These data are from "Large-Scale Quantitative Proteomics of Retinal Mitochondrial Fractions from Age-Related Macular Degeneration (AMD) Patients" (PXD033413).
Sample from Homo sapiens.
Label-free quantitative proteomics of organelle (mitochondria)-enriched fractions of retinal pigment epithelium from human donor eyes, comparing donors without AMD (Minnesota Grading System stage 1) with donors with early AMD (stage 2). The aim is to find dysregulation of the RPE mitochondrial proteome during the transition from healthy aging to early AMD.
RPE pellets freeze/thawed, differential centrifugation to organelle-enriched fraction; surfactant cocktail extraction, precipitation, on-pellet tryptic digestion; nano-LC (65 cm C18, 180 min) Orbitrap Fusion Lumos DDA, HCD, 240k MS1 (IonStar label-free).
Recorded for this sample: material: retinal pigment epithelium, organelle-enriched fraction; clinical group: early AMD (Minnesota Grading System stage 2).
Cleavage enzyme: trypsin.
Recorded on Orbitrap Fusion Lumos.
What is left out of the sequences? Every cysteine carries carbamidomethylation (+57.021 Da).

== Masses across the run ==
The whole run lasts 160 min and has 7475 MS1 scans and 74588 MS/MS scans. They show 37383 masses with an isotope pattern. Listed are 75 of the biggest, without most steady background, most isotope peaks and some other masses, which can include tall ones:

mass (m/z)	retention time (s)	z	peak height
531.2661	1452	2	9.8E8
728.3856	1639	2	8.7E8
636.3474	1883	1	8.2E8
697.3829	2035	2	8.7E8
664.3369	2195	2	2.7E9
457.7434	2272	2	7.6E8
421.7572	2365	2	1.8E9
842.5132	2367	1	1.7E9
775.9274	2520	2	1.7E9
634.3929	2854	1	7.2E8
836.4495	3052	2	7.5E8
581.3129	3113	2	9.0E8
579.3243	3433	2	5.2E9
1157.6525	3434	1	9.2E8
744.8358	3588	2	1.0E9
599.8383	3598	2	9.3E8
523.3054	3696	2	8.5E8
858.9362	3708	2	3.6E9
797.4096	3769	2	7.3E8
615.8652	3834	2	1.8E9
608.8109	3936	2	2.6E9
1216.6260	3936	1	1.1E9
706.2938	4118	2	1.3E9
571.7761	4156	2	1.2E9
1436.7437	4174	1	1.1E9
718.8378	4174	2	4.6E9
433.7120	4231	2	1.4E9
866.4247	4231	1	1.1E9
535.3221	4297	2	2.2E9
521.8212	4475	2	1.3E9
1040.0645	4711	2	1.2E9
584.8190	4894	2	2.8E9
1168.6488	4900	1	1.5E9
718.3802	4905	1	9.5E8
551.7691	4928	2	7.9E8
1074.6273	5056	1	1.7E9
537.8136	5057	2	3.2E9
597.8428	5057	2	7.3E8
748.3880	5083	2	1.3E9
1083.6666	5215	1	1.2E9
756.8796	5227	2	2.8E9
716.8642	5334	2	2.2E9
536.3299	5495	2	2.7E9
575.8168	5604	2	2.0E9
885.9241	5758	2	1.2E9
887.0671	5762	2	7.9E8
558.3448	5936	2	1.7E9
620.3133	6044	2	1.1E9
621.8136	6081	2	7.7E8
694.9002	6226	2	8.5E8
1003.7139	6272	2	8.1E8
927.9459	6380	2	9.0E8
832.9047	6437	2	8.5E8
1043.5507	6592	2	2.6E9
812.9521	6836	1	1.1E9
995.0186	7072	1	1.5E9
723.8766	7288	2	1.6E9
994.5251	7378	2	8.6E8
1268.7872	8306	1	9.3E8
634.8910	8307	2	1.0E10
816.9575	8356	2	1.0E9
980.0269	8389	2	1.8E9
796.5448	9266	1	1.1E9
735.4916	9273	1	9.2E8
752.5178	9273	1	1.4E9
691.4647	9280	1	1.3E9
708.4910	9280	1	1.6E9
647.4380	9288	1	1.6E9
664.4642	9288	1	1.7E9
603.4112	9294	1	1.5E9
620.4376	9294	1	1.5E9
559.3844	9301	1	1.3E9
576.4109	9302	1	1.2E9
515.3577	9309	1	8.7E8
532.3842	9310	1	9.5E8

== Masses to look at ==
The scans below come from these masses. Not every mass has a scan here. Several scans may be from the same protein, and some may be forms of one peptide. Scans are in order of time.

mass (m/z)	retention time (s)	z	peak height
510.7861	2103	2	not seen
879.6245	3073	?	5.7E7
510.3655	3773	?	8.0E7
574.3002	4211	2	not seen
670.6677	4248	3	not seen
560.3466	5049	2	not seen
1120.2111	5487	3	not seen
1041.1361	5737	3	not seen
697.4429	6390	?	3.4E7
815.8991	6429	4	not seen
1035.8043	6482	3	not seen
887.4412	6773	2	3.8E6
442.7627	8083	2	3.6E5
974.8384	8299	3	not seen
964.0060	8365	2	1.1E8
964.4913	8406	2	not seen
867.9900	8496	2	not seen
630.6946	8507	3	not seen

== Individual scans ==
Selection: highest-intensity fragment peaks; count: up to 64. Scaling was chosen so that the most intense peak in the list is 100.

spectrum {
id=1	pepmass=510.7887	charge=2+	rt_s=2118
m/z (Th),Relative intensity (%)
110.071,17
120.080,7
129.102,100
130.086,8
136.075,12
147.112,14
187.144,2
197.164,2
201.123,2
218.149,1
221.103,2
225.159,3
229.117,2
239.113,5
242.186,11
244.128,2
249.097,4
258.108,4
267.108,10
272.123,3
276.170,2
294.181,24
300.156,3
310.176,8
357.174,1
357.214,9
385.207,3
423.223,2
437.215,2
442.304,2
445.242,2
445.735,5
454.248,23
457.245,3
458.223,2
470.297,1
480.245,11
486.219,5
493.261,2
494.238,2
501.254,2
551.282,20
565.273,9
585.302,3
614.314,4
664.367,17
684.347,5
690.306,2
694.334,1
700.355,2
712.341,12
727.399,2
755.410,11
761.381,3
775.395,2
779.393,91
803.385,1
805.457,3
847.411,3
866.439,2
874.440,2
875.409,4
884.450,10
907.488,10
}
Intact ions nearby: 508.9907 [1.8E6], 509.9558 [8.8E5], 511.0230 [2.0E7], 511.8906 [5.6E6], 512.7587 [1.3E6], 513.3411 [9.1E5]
Peptide call: LKDIAGEFK, 0.99
Protein: Atlastin-3 (ATL3, Q6DD88)
Assignments:
| m/z | ion |
|---|---|
| 147.11 | y1 |
| 294.18 | y2 |
| 423.22 | y3 |
| 480.25 | y4 |
| 551.28 | y5 |
| 664.37 | y6 |
| 779.39 | y7 |
| 907.49 | y8 |
| 454.25 | y8^2+ |
| 242.19 | b2 |
| 357.21 | b3 |
| 470.30 | b4 |
| 727.40 | b7 |
| 129.10 | y1-18 |
| 130.09 | y1-17 |
| 276.17 | y2-18 |
| 761.38 | y7-18 |
| 445.24 | y8-18^2+ |
| 445.74 | y8-17^2+ |
| 225.16 | b2-17 |
| 442.30 | a4 |
| 201.12 | internal DI-28 |
| 229.12 | internal DI |
| 244.13 | internal KD |
| 258.11 | internal AGE |
| 300.16 | internal DIA |
| 357.17 | internal DIAG |
| 120.08 | imm F |
Probably mixed in: HEGLGAFYK/2 at m/z 511.26, with b2 267.11, y2 310.18, b4 437.22, y3 457.25, b5 494.24, b6 565.27, y5 585.30, b7 712.34, y7 755.41, b8 875.41, y8 884.45

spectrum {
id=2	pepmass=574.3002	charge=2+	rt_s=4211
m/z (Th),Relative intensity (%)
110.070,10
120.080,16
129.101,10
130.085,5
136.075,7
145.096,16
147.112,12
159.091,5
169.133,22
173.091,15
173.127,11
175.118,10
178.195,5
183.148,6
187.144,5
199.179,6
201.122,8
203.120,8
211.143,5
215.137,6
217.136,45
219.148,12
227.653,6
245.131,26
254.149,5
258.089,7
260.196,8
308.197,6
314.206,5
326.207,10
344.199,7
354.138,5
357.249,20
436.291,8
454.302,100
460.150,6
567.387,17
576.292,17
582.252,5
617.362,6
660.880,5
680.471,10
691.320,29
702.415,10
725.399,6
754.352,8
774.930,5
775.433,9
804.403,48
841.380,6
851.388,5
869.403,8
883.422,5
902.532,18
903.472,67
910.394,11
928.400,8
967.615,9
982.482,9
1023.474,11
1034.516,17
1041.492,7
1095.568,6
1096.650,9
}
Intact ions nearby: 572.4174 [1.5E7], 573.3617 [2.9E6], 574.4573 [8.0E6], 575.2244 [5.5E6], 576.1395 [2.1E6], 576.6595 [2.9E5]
Peptide call: IMVLDCQLR, 0.99
Protein: Syntaxin-binding protein 4 (STXBP4, Q6ZWJ1)
Assignments:
| m/z | ion |
|---|---|
| 175.12 | y1 |
| 576.29 | y4 |
| 691.32 | y5 |
| 804.40 | y6 |
| 903.47 | y7 |
| 1034.52 | y8 |
| 245.13 | b2 |
| 344.20 | b3 |
| 217.14 | a2 |

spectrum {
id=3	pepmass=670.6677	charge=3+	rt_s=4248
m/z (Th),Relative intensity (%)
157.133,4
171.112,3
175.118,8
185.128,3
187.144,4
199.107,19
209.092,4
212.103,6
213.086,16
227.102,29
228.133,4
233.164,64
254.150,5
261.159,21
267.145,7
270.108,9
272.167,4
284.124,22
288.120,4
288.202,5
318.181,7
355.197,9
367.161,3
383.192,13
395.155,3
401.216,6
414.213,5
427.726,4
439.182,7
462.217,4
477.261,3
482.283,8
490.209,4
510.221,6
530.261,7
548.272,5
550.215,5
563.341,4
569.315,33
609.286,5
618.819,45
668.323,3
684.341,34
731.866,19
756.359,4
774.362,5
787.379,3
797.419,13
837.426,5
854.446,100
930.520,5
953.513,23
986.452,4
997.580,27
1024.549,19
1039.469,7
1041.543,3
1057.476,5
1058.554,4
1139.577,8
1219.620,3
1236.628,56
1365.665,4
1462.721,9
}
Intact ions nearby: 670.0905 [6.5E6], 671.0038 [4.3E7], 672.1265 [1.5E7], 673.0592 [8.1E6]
Peptide call: FLGTEPEPDAVGLDSGHIR, 0.99
Protein: Thiosulfate sulfurtransferase (TST, Q16762)
Assignments:
| m/z | ion |
|---|---|
| 175.12 | y1 |
| 288.20 | y2 |
| 482.28 | y4 |
| 569.32 | y5 |
| 684.34 | y6 |
| 797.42 | y7 |
| 854.45 | y8 |
| 427.73 | y8^2+ |
| 953.51 | y9 |
| 477.26 | y9^2+ |
| 1024.55 | y10 |
| 1139.58 | y11 |
| 1236.63 | y12 |
| 618.82 | y12^2+ |
| 1365.67 | y13 |
| 1462.72 | y14 |
| 731.87 | y14^2+ |
| 261.16 | b2 |
| 318.18 | b3 |
| 548.27 | b5 |
| 774.36 | b7 |
| 986.45 | b9 |
| 1057.48 | b10 |
| 837.43 | y8-17 |
| 787.38 | y15-18^2+ |
| 401.22 | b4-18 |
| 530.26 | b5-18 |
| 756.36 | b7-18 |
| 1039.47 | b10-18 |
| 233.16 | a2 |
| 171.11 | internal LG |
| 199.11 | internal EP-28 |
| 209.09 | internal EP-18 |
| 213.09 | internal PD |
| 227.10 | internal EP |
| 228.13 | internal AVG |
| 270.11 | internal GTE-18 |
| 284.12 | internal PDA |
| 288.12 | internal GTE |
| 383.19 | internal PDAV |
| 439.18 | internal PEPD |
| 510.22 | internal PEPDA |
| 609.29 | internal PEPDAV |

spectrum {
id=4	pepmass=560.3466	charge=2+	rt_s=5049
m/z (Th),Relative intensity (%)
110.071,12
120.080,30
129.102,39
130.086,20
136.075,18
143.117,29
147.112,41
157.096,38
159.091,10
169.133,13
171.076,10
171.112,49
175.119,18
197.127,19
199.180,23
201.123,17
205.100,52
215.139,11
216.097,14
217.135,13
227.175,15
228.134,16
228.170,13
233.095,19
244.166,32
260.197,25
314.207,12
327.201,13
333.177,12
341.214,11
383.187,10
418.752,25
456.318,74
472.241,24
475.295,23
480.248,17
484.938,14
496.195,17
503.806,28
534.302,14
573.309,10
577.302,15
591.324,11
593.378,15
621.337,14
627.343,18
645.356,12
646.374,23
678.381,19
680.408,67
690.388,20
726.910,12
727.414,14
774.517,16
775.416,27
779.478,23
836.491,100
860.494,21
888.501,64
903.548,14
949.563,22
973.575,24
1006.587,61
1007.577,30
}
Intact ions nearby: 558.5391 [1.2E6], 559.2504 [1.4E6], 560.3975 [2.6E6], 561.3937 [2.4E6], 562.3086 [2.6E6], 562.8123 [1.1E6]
Peptide call: IGLGVSHPVLK, 0.99
Protein: Cytochrome b-c1 complex subunit 2, mitochondrial (UQCRC2, P22695)
Assignments:
| m/z | ion |
|---|---|
| 147.11 | y1 |
| 260.20 | y2 |
| 456.32 | y4 |
| 593.38 | y5 |
| 680.41 | y6 |
| 779.48 | y7 |
| 836.49 | y8 |
| 418.75 | y8^2+ |
| 475.30 | y9^2+ |
| 1006.59 | y10 |
| 503.81 | y10^2+ |
| 171.11 | b2 |
| 341.21 | b4 |
| 860.49 | b9 |
| 973.58 | b10 |
| 129.10 | y1-18 |
| 130.09 | y1-17 |
| 646.37 | b7-18 |
| 143.12 | a2 |
| 157.10 | internal GV |
| 169.13 | internal PV-28 |
| 197.13 | internal PV |
| 228.13 | internal GLG |
| 327.20 | internal GLGV |
| 110.07 | imm H |

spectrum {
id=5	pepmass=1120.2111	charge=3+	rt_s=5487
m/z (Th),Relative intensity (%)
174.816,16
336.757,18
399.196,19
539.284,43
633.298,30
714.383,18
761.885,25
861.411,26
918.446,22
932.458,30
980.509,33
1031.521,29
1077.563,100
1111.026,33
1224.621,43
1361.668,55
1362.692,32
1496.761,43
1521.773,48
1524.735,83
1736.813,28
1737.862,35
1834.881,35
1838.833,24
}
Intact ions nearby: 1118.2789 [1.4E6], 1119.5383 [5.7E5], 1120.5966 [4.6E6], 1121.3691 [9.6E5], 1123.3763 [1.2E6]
Peptide call: [+42.0106]-AERPGPPGGAVSATAYPDTPAEFPPHLQAGAMR, 0.90
Protein: Transmembrane protein 42 (TMEM42, Q69YG0)
Assignments:
| m/z | ion |
|---|---|
| 980.51 | y9 |
| 1077.56 | y10 |
| 539.28 | y10^2+ |
| 1224.62 | y11 |
| 1521.77 | y14 |
| 1737.86 | y16 |
| 1834.88 | y17 |
| 399.20 | b3 |
| 861.41 | b9 |
| 932.46 | b10 |
| 1031.52 | b11 |
| 1361.67 | b15 |
| 1524.74 | b16 |
| 1736.81 | b18 |
| 633.30 | b6-17 |

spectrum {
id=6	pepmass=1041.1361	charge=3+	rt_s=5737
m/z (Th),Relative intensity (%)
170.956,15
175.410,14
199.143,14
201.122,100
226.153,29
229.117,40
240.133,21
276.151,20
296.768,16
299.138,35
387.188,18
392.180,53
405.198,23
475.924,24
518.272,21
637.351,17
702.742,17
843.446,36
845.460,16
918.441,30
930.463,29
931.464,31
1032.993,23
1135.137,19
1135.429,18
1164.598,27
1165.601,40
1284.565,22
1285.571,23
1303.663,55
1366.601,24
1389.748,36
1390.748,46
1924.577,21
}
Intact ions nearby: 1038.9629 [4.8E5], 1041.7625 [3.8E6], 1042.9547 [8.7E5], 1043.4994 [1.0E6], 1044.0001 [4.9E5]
Peptide call: DIYYNNM[+15.9949]EEVCGGEKPYLSPDILEEK, 0.90
Protein: Atlastin-3 (ATL3, Q6DD88)
Assignments:
| m/z | ion |
|---|---|
| 276.15 | y2 |
| 405.20 | y3 |
| 518.27 | y4 |
| 843.45 | y7 |
| 930.46 | y8 |
| 1303.66 | y11 |
| 229.12 | b2 |
| 392.18 | b3 |
| 387.19 | y3-18 |
| 201.12 | a2 |
| 226.15 | internal KP |
| 931.46 | y8 M+1 |

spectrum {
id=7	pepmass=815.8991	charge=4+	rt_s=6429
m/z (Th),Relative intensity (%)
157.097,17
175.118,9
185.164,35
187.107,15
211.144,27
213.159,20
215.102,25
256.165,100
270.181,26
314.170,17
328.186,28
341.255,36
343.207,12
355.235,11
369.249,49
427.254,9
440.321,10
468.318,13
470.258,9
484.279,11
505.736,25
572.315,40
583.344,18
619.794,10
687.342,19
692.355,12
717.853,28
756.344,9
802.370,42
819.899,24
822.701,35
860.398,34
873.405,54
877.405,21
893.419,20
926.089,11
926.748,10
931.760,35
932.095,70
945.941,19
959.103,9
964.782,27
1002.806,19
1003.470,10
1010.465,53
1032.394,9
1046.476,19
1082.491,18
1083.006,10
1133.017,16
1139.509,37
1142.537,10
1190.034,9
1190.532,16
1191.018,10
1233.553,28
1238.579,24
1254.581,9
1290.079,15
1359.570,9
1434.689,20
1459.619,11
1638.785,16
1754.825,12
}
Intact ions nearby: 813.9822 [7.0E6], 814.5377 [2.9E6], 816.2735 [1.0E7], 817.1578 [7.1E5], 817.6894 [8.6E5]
Peptide call: VGVIVDVLSDTASNHN[+0.9840]GFPVVEHADDTQPAR, 0.98
Protein: H(+)/Cl(-) exchange transporter 7 (CLCN7, P51798)
Assignments:
| m/z | ion |
|---|---|
| 175.12 | y1 |
| 343.21 | y3 |
| 572.32 | y5 |
| 687.34 | y6 |
| 802.37 | y7 |
| 873.41 | y8 |
| 1010.47 | y9 |
| 505.74 | y9^2+ |
| 1139.51 | y10 |
| 1238.58 | y11 |
| 619.79 | y11^2+ |
| 1434.69 | y13 |
| 717.85 | y13^2+ |
| 1638.79 | y15 |
| 819.90 | y15^2+ |
| 877.41 | y16^2+ |
| 945.94 | y17^2+ |
| 1046.48 | y19^2+ |
| 1190.03 | y22^2+ |
| 1233.55 | y23^2+ |
| 822.70 | y23^3+ |
| 1290.08 | y24^2+ |
| 860.40 | y24^3+ |
| 893.42 | y25^3+ |
| 931.76 | y26^3+ |
| 964.78 | y27^3+ |
| 157.10 | b2 |
| 256.17 | b3 |
| 369.25 | b4 |
| 468.32 | b5 |
| 583.34 | b6 |
| 341.26 | a4 |
| 440.32 | a5 |
| 185.16 | internal VI-28 |
| 187.11 | internal VD-28 |
| 213.16 | internal VI |
| 215.10 | internal VD |
| 270.18 | internal GVI |
| 314.17 | internal VDV |
| 328.19 | internal IVD |
| 427.25 | internal VIVD |
| 932.10 | y26^3+ M+1 |
| 1190.53 | y22^2+ M+1 |

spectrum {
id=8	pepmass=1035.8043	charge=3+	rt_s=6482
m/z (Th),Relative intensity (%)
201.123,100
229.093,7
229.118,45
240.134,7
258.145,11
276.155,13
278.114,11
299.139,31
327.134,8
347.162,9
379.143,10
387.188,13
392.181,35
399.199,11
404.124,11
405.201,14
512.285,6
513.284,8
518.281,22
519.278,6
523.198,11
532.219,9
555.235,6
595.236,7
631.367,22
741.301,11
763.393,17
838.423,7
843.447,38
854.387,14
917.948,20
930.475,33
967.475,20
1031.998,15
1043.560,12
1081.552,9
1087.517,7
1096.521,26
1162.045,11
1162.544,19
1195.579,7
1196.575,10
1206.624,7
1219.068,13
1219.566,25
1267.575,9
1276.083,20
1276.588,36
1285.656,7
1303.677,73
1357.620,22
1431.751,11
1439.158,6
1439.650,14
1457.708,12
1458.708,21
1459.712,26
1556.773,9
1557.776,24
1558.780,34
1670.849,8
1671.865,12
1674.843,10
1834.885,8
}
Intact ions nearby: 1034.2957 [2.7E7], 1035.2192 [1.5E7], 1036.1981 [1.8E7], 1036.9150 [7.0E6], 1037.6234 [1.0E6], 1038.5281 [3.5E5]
Compared with scan 6, the neutral mass is about 16.00 Da lighter. Shared peaks include that scan's b2, b3, y2, y3, y4, y7, y8 and y11.
Peptide call: DIYYNNMEEVCGGEKPYLSPDILEEK, 0.99
Protein: Atlastin-3 (ATL3, Q6DD88)
Assignments:
| m/z | ion |
|---|---|
| 276.16 | y2 |
| 405.20 | y3 |
| 518.28 | y4 |
| 631.37 | y5 |
| 843.45 | y7 |
| 930.48 | y8 |
| 1043.56 | y9 |
| 1206.62 | y10 |
| 1303.68 | y11 |
| 1674.84 | y15 |
| 1834.89 | y16 |
| 917.95 | y16^2+ |
| 967.48 | y17^2+ |
| 1032.00 | y18^2+ |
| 1096.52 | y19^2+ |
| 1162.05 | y20^2+ |
| 1219.07 | y21^2+ |
| 1276.08 | y22^2+ |
| 1357.62 | y23^2+ |
| 1439.16 | y24^2+ |
| 229.12 | b2 |
| 392.18 | b3 |
| 258.15 | y2-18 |
| 387.19 | y3-18 |
| 513.28 | y9-18^2+ |
| 1285.66 | y11-18 |
| 1087.52 | y19-18^2+ |
| 1267.58 | y22-17^2+ |
| 201.12 | a2 |
| 229.09 | internal NN |
| 278.11 | internal YN |
| 299.14 | internal YY-28 |
| 327.13 | internal YY |
| 404.12 | internal CGGE |
| 523.20 | internal YNNM |
| 1162.54 | y20^2+ M+1 |
| 1219.57 | y21^2+ M+1 |
| 1276.59 | y22^2+ M+1 |
| 1439.65 | y24^2+ M+1 |

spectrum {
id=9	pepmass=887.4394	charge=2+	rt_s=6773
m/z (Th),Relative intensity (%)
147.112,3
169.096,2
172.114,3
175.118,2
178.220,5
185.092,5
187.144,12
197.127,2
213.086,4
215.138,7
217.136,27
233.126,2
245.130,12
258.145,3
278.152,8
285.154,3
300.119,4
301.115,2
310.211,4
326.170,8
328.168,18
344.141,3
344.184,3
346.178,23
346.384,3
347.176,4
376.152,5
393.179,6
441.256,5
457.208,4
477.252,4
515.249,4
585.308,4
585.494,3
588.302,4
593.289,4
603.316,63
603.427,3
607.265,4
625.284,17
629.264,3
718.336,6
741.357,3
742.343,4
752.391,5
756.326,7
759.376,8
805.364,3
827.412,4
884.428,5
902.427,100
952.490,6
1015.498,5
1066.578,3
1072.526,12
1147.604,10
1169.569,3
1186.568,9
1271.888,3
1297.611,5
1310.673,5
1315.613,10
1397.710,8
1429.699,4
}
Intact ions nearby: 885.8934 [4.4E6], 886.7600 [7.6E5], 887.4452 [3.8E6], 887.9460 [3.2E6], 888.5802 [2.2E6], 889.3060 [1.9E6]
Peptide call: MITIENGIPSDPLDMK, 0.99
Protein: Collectrin (CLTRN, Q9HBJ8)
Assignments:
| m/z | ion |
|---|---|
| 147.11 | y1 |
| 278.15 | y2 |
| 393.18 | y3 |
| 603.32 | y5 |
| 718.34 | y6 |
| 805.36 | y7 |
| 902.43 | y8 |
| 1015.50 | y9 |
| 1072.53 | y10 |
| 1186.57 | y11 |
| 1315.61 | y12 |
| 245.13 | b2 |
| 346.18 | b3 |
| 588.30 | b5 |
| 759.38 | b7 |
| 376.15 | y3-17 |
| 585.31 | y5-18 |
| 884.43 | y8-18 |
| 1297.61 | y12-18 |
| 328.17 | b3-18 |
| 441.26 | b4-18 |
| 741.36 | b7-18 |
| 742.34 | b7-17 |
| 952.49 | b9-17 |
| 217.14 | a2 |
| 185.09 | internal PS |
| 187.14 | internal IT-28 |
| 197.13 | internal IT-18 |
| 213.09 | internal DP |
| 215.14 | internal IT |
| 285.15 | internal NGI |
| 300.12 | internal PSD |
| 301.12 | internal ENG |
| 326.17 | internal DPL |
| 457.21 | internal PLDM |
| 625.28 | internal PSDPLD |

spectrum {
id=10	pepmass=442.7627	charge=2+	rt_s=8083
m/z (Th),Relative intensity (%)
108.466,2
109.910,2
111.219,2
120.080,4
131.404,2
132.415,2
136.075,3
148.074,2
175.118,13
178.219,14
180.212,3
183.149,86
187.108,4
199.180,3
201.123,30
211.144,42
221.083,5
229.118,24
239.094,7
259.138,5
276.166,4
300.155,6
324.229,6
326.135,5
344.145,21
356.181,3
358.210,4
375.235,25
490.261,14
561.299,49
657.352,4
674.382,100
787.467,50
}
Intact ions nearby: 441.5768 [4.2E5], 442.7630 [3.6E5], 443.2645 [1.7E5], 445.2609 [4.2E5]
Peptide call: PLLADVTR, 0.99
Protein: Peroxiredoxin-2 (PRDX2, P32119)
Assignments:
| m/z | ion |
|---|---|
| 175.12 | y1 |
| 276.17 | y2 |
| 375.24 | y3 |
| 490.26 | y4 |
| 561.30 | y5 |
| 674.38 | y6 |
| 787.47 | y7 |
| 211.14 | b2 |
| 324.23 | b3 |
| 259.14 | y2-17 |
| 358.21 | y3-17 |
| 657.35 | y6-17 |
| 183.15 | a2 |
| 201.12 | internal VT |
| 300.16 | internal LAD |

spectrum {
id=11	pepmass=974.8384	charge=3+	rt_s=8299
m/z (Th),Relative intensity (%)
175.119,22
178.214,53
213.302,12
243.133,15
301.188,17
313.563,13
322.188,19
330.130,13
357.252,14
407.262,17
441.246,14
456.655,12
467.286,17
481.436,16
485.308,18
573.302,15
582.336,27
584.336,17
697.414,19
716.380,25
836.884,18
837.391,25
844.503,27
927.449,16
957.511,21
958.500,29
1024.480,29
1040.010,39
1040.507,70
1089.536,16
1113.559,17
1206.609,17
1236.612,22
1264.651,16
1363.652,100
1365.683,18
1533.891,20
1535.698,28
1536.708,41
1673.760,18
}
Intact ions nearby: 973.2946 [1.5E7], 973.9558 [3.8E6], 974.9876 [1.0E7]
Peptide call: KGDLVAIFPPVLHGDPEIFEAPEEFR, 0.90
Protein: Cytochrome P450 7B1 (CYP7B1, O75881)
Assignments:
| m/z | ion |
|---|---|
| 175.12 | y1 |
| 322.19 | y2 |
| 1024.48 | y8 |
| 1363.65 | y11 |
| 1535.70 | y13 |
| 836.88 | y14^2+ |
| 1040.01 | y18^2+ |
| 1113.56 | y19^2+ |
| 584.34 | b6 |
| 697.41 | b7 |
| 844.50 | b8 |
| 1365.68 | b25-18^2+ |
| 407.26 | internal PPVL |
| 837.39 | y14^2+ M+1 |
| 1040.51 | y18^2+ M+1 |
| 1536.71 | y13 M+1 |

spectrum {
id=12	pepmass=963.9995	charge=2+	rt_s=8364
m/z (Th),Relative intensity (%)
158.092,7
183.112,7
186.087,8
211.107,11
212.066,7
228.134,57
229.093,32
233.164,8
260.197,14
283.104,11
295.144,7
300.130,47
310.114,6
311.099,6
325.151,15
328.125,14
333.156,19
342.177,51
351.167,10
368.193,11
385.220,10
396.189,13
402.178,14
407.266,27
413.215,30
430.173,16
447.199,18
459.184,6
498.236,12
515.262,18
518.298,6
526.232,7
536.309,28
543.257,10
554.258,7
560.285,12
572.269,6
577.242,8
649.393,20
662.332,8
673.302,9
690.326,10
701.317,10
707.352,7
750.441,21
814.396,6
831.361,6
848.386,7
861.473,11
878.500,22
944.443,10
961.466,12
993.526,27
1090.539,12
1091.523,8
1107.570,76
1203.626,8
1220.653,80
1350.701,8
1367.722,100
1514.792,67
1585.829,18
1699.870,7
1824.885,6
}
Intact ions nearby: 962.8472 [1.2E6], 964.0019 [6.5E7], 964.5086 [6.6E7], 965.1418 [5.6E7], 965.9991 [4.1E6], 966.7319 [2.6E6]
Peptide call: INNAFFLNDQTLEFLK, 0.99
Protein: Collectrin (CLTRN, Q9HBJ8)
Assignments:
| m/z | ion |
|---|---|
| 260.20 | y2 |
| 407.27 | y3 |
| 536.31 | y4 |
| 649.39 | y5 |
| 750.44 | y6 |
| 878.50 | y7 |
| 993.53 | y8 |
| 1107.57 | y9 |
| 1220.65 | y10 |
| 1367.72 | y11 |
| 1514.79 | y12 |
| 1585.83 | y13 |
| 1699.87 | y14 |
| 228.13 | b2 |
| 342.18 | b3 |
| 413.22 | b4 |
| 560.29 | b5 |
| 707.35 | b6 |
| 518.30 | y4-18 |
| 861.47 | y7-17 |
| 1090.54 | y9-17 |
| 1203.63 | y10-17 |
| 1350.70 | y11-17 |
| 211.11 | b2-17 |
| 325.15 | b3-17 |
| 396.19 | b4-17 |
| 543.26 | b5-17 |
| 690.33 | b6-17 |
| 385.22 | a4 |
| 158.09 | internal NA-28 |
| 186.09 | internal NA |
| 229.09 | internal NN |
| 295.14 | internal FF |
| 300.13 | internal NNA |
| 333.16 | internal NAF |
| 447.20 | internal NNAF |
| 459.18 | internal NDQT |

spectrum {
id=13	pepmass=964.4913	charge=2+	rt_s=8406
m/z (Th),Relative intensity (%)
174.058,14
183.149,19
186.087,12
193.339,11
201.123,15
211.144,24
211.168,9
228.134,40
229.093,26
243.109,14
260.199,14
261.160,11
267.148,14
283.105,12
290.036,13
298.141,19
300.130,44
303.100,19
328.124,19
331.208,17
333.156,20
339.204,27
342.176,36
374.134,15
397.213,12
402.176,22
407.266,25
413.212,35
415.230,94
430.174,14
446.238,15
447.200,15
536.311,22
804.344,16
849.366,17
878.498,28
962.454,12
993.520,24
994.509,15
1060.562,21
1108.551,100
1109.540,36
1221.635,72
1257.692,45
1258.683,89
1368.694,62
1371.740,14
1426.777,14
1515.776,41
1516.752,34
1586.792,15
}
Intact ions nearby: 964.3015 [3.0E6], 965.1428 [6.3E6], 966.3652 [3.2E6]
Compared with scan 12, the neutral mass is about 0.98 Da heavier. The peaks in common include scan 12's b2, b3, b4, y2, y3, y4, y7 and y8. Moved by the same mass: that scan's y9 to 1108.55, y10 to 1221.64, y11 to 1368.69, y12 to 1515.78, y13 to 1586.79.
Peptide call: INNAFFLN[+0.9840]DQTLEFLK, 0.95
Protein: Collectrin (CLTRN, Q9HBJ8)
Assignments:
| m/z | ion |
|---|---|
| 260.20 | y2 |
| 407.27 | y3 |
| 536.31 | y4 |
| 878.50 | y7 |
| 993.52 | y8 |
| 1108.55 | y9 |
| 1221.64 | y10 |
| 1368.69 | y11 |
| 1515.78 | y12 |
| 1586.79 | y13 |
| 228.13 | b2 |
| 342.18 | b3 |
| 413.21 | b4 |
| 300.13 | internal NNA |
| 333.16 | internal NAF |
| 447.20 | internal NNAF |

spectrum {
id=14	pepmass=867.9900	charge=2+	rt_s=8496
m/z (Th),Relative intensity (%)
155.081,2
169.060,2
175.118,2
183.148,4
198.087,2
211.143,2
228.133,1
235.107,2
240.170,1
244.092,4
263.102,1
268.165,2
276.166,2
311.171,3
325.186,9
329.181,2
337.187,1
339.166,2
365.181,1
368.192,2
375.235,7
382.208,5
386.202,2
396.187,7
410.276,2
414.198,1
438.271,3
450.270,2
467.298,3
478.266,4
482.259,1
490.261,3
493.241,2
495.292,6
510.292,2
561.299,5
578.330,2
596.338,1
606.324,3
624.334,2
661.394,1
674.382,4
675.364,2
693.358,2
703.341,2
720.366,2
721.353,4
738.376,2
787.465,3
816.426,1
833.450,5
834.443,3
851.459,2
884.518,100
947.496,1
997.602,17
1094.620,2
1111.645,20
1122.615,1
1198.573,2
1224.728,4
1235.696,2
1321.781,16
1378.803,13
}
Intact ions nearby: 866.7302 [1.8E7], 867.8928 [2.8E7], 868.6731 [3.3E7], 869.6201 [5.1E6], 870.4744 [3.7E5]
Relative to scan 10, the neutral mass is about 850.45 Da heavier. The peaks in common include scan 10's y1, y2, y3, y4, y5, y6 and y7.
Peptide call: EGGLGPLNIPLLADVTR, 0.99
Protein: Peroxiredoxin-2 (PRDX2, P32119)
Assignments:
| m/z | ion |
|---|---|
| 175.12 | y1 |
| 276.17 | y2 |
| 375.24 | y3 |
| 490.26 | y4 |
| 561.30 | y5 |
| 674.38 | y6 |
| 787.47 | y7 |
| 884.52 | y8 |
| 997.60 | y9 |
| 1111.65 | y10 |
| 1224.73 | y11 |
| 1321.78 | y12 |
| 661.39 | y12^2+ |
| 1378.80 | y13 |
| 244.09 | b3 |
| 414.20 | b5 |
| 624.33 | b7 |
| 738.38 | b8 |
| 851.46 | b9 |
| 1094.62 | y10-17 |
| 169.06 | b2-18 |
| 339.17 | b4-18 |
| 396.19 | b5-18 |
| 493.24 | b6-18 |
| 606.32 | b7-18 |
| 720.37 | b8-18 |
| 721.35 | b8-17 |
| 833.45 | b9-18 |
| 386.20 | a5 |
| 596.34 | a7 |
| 155.08 | internal GP |
| 183.15 | internal PL-28 |
| 211.14 | internal PL |
| 228.13 | internal LN |
| 268.17 | internal LGP |
| 325.19 | internal PLN |
| 382.21 | internal GPLN |
| 438.27 | internal PLNI |
| 510.29 | internal PLLAD |

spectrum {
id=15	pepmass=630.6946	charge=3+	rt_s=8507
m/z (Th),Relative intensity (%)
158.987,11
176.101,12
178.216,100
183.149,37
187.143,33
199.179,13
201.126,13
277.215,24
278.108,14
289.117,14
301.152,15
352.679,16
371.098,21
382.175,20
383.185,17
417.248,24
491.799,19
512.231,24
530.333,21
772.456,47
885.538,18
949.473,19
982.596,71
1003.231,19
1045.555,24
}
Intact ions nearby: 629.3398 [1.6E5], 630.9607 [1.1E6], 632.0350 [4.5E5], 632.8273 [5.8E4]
Peptide call: FAYLVSNIPIELLGNVK, 0.90
Protein: Cytochrome P450 7B1 (CYP7B1, O75881)
Assignments:
| m/z | ion |
|---|---|
| 417.25 | y4 |
| 530.33 | y5 |
| 772.46 | y7 |
| 885.54 | y8 |
| 982.60 | y9 |
| 491.80 | y9^2+ |
| 382.18 | b3 |
| 301.15 | internal VSN |

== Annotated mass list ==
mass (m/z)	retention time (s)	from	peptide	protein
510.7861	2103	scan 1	LKDIAGEFK	ATL3
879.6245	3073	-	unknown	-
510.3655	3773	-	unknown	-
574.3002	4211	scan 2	IMVLDCQLR	STXBP4
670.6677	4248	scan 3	FLGTEPEPDAVGLDSGHIR	TST
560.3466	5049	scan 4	IGLGVSHPVLK	UQCRC2
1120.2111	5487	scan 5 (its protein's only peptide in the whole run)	[+42.0106]-AERPGPPGGAVSATAYPDTPAEFPPHLQAGAMR	TMEM42 (rests on one peptide)
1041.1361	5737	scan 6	DIYYNNM[+15.9949]EEVCGGEKPYLSPDILEEK	ATL3
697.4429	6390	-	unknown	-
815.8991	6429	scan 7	VGVIVDVLSDTASNHN[+0.9840]GFPVVEHADDTQPAR	CLCN7
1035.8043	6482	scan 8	DIYYNNMEEVCGGEKPYLSPDILEEK	ATL3
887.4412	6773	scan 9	MITIENGIPSDPLDMK	CLTRN
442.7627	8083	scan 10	PLLADVTR	PRDX2
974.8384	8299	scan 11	KGDLVAIFPPVLHGDPEIFEAPEEFR	CYP7B1
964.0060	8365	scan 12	INNAFFLNDQTLEFLK	CLTRN
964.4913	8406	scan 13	INNAFFLN[+0.9840]DQTLEFLK	CLTRN
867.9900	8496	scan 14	EGGLGPLNIPLLADVTR	PRDX2
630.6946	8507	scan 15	FAYLVSNIPIELLGNVK	CYP7B1

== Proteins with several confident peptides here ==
- Scans 1, 6 and 8: 2 peptides of Atlastin-3 (ATL3, Q6DD88). These scans cover residues 282-290 and 361-386 of its 541 residues.
- Scans 9, 12 and 13: 2 peptides of Collectrin (CLTRN, Q9HBJ8). These scans cover residues 112-127 and 189-204 of its 222 residues.
- Scans 10 and 14: 2 peptides of Peroxiredoxin-2 (PRDX2, P32119). These scans cover residues 93-109 of its 198 residues.
- Scans 11 and 15: 2 peptides of Cytochrome P450 7B1 (CYP7B1, O75881). These scans cover residues 223-239 and 389-414 of its 506 residues.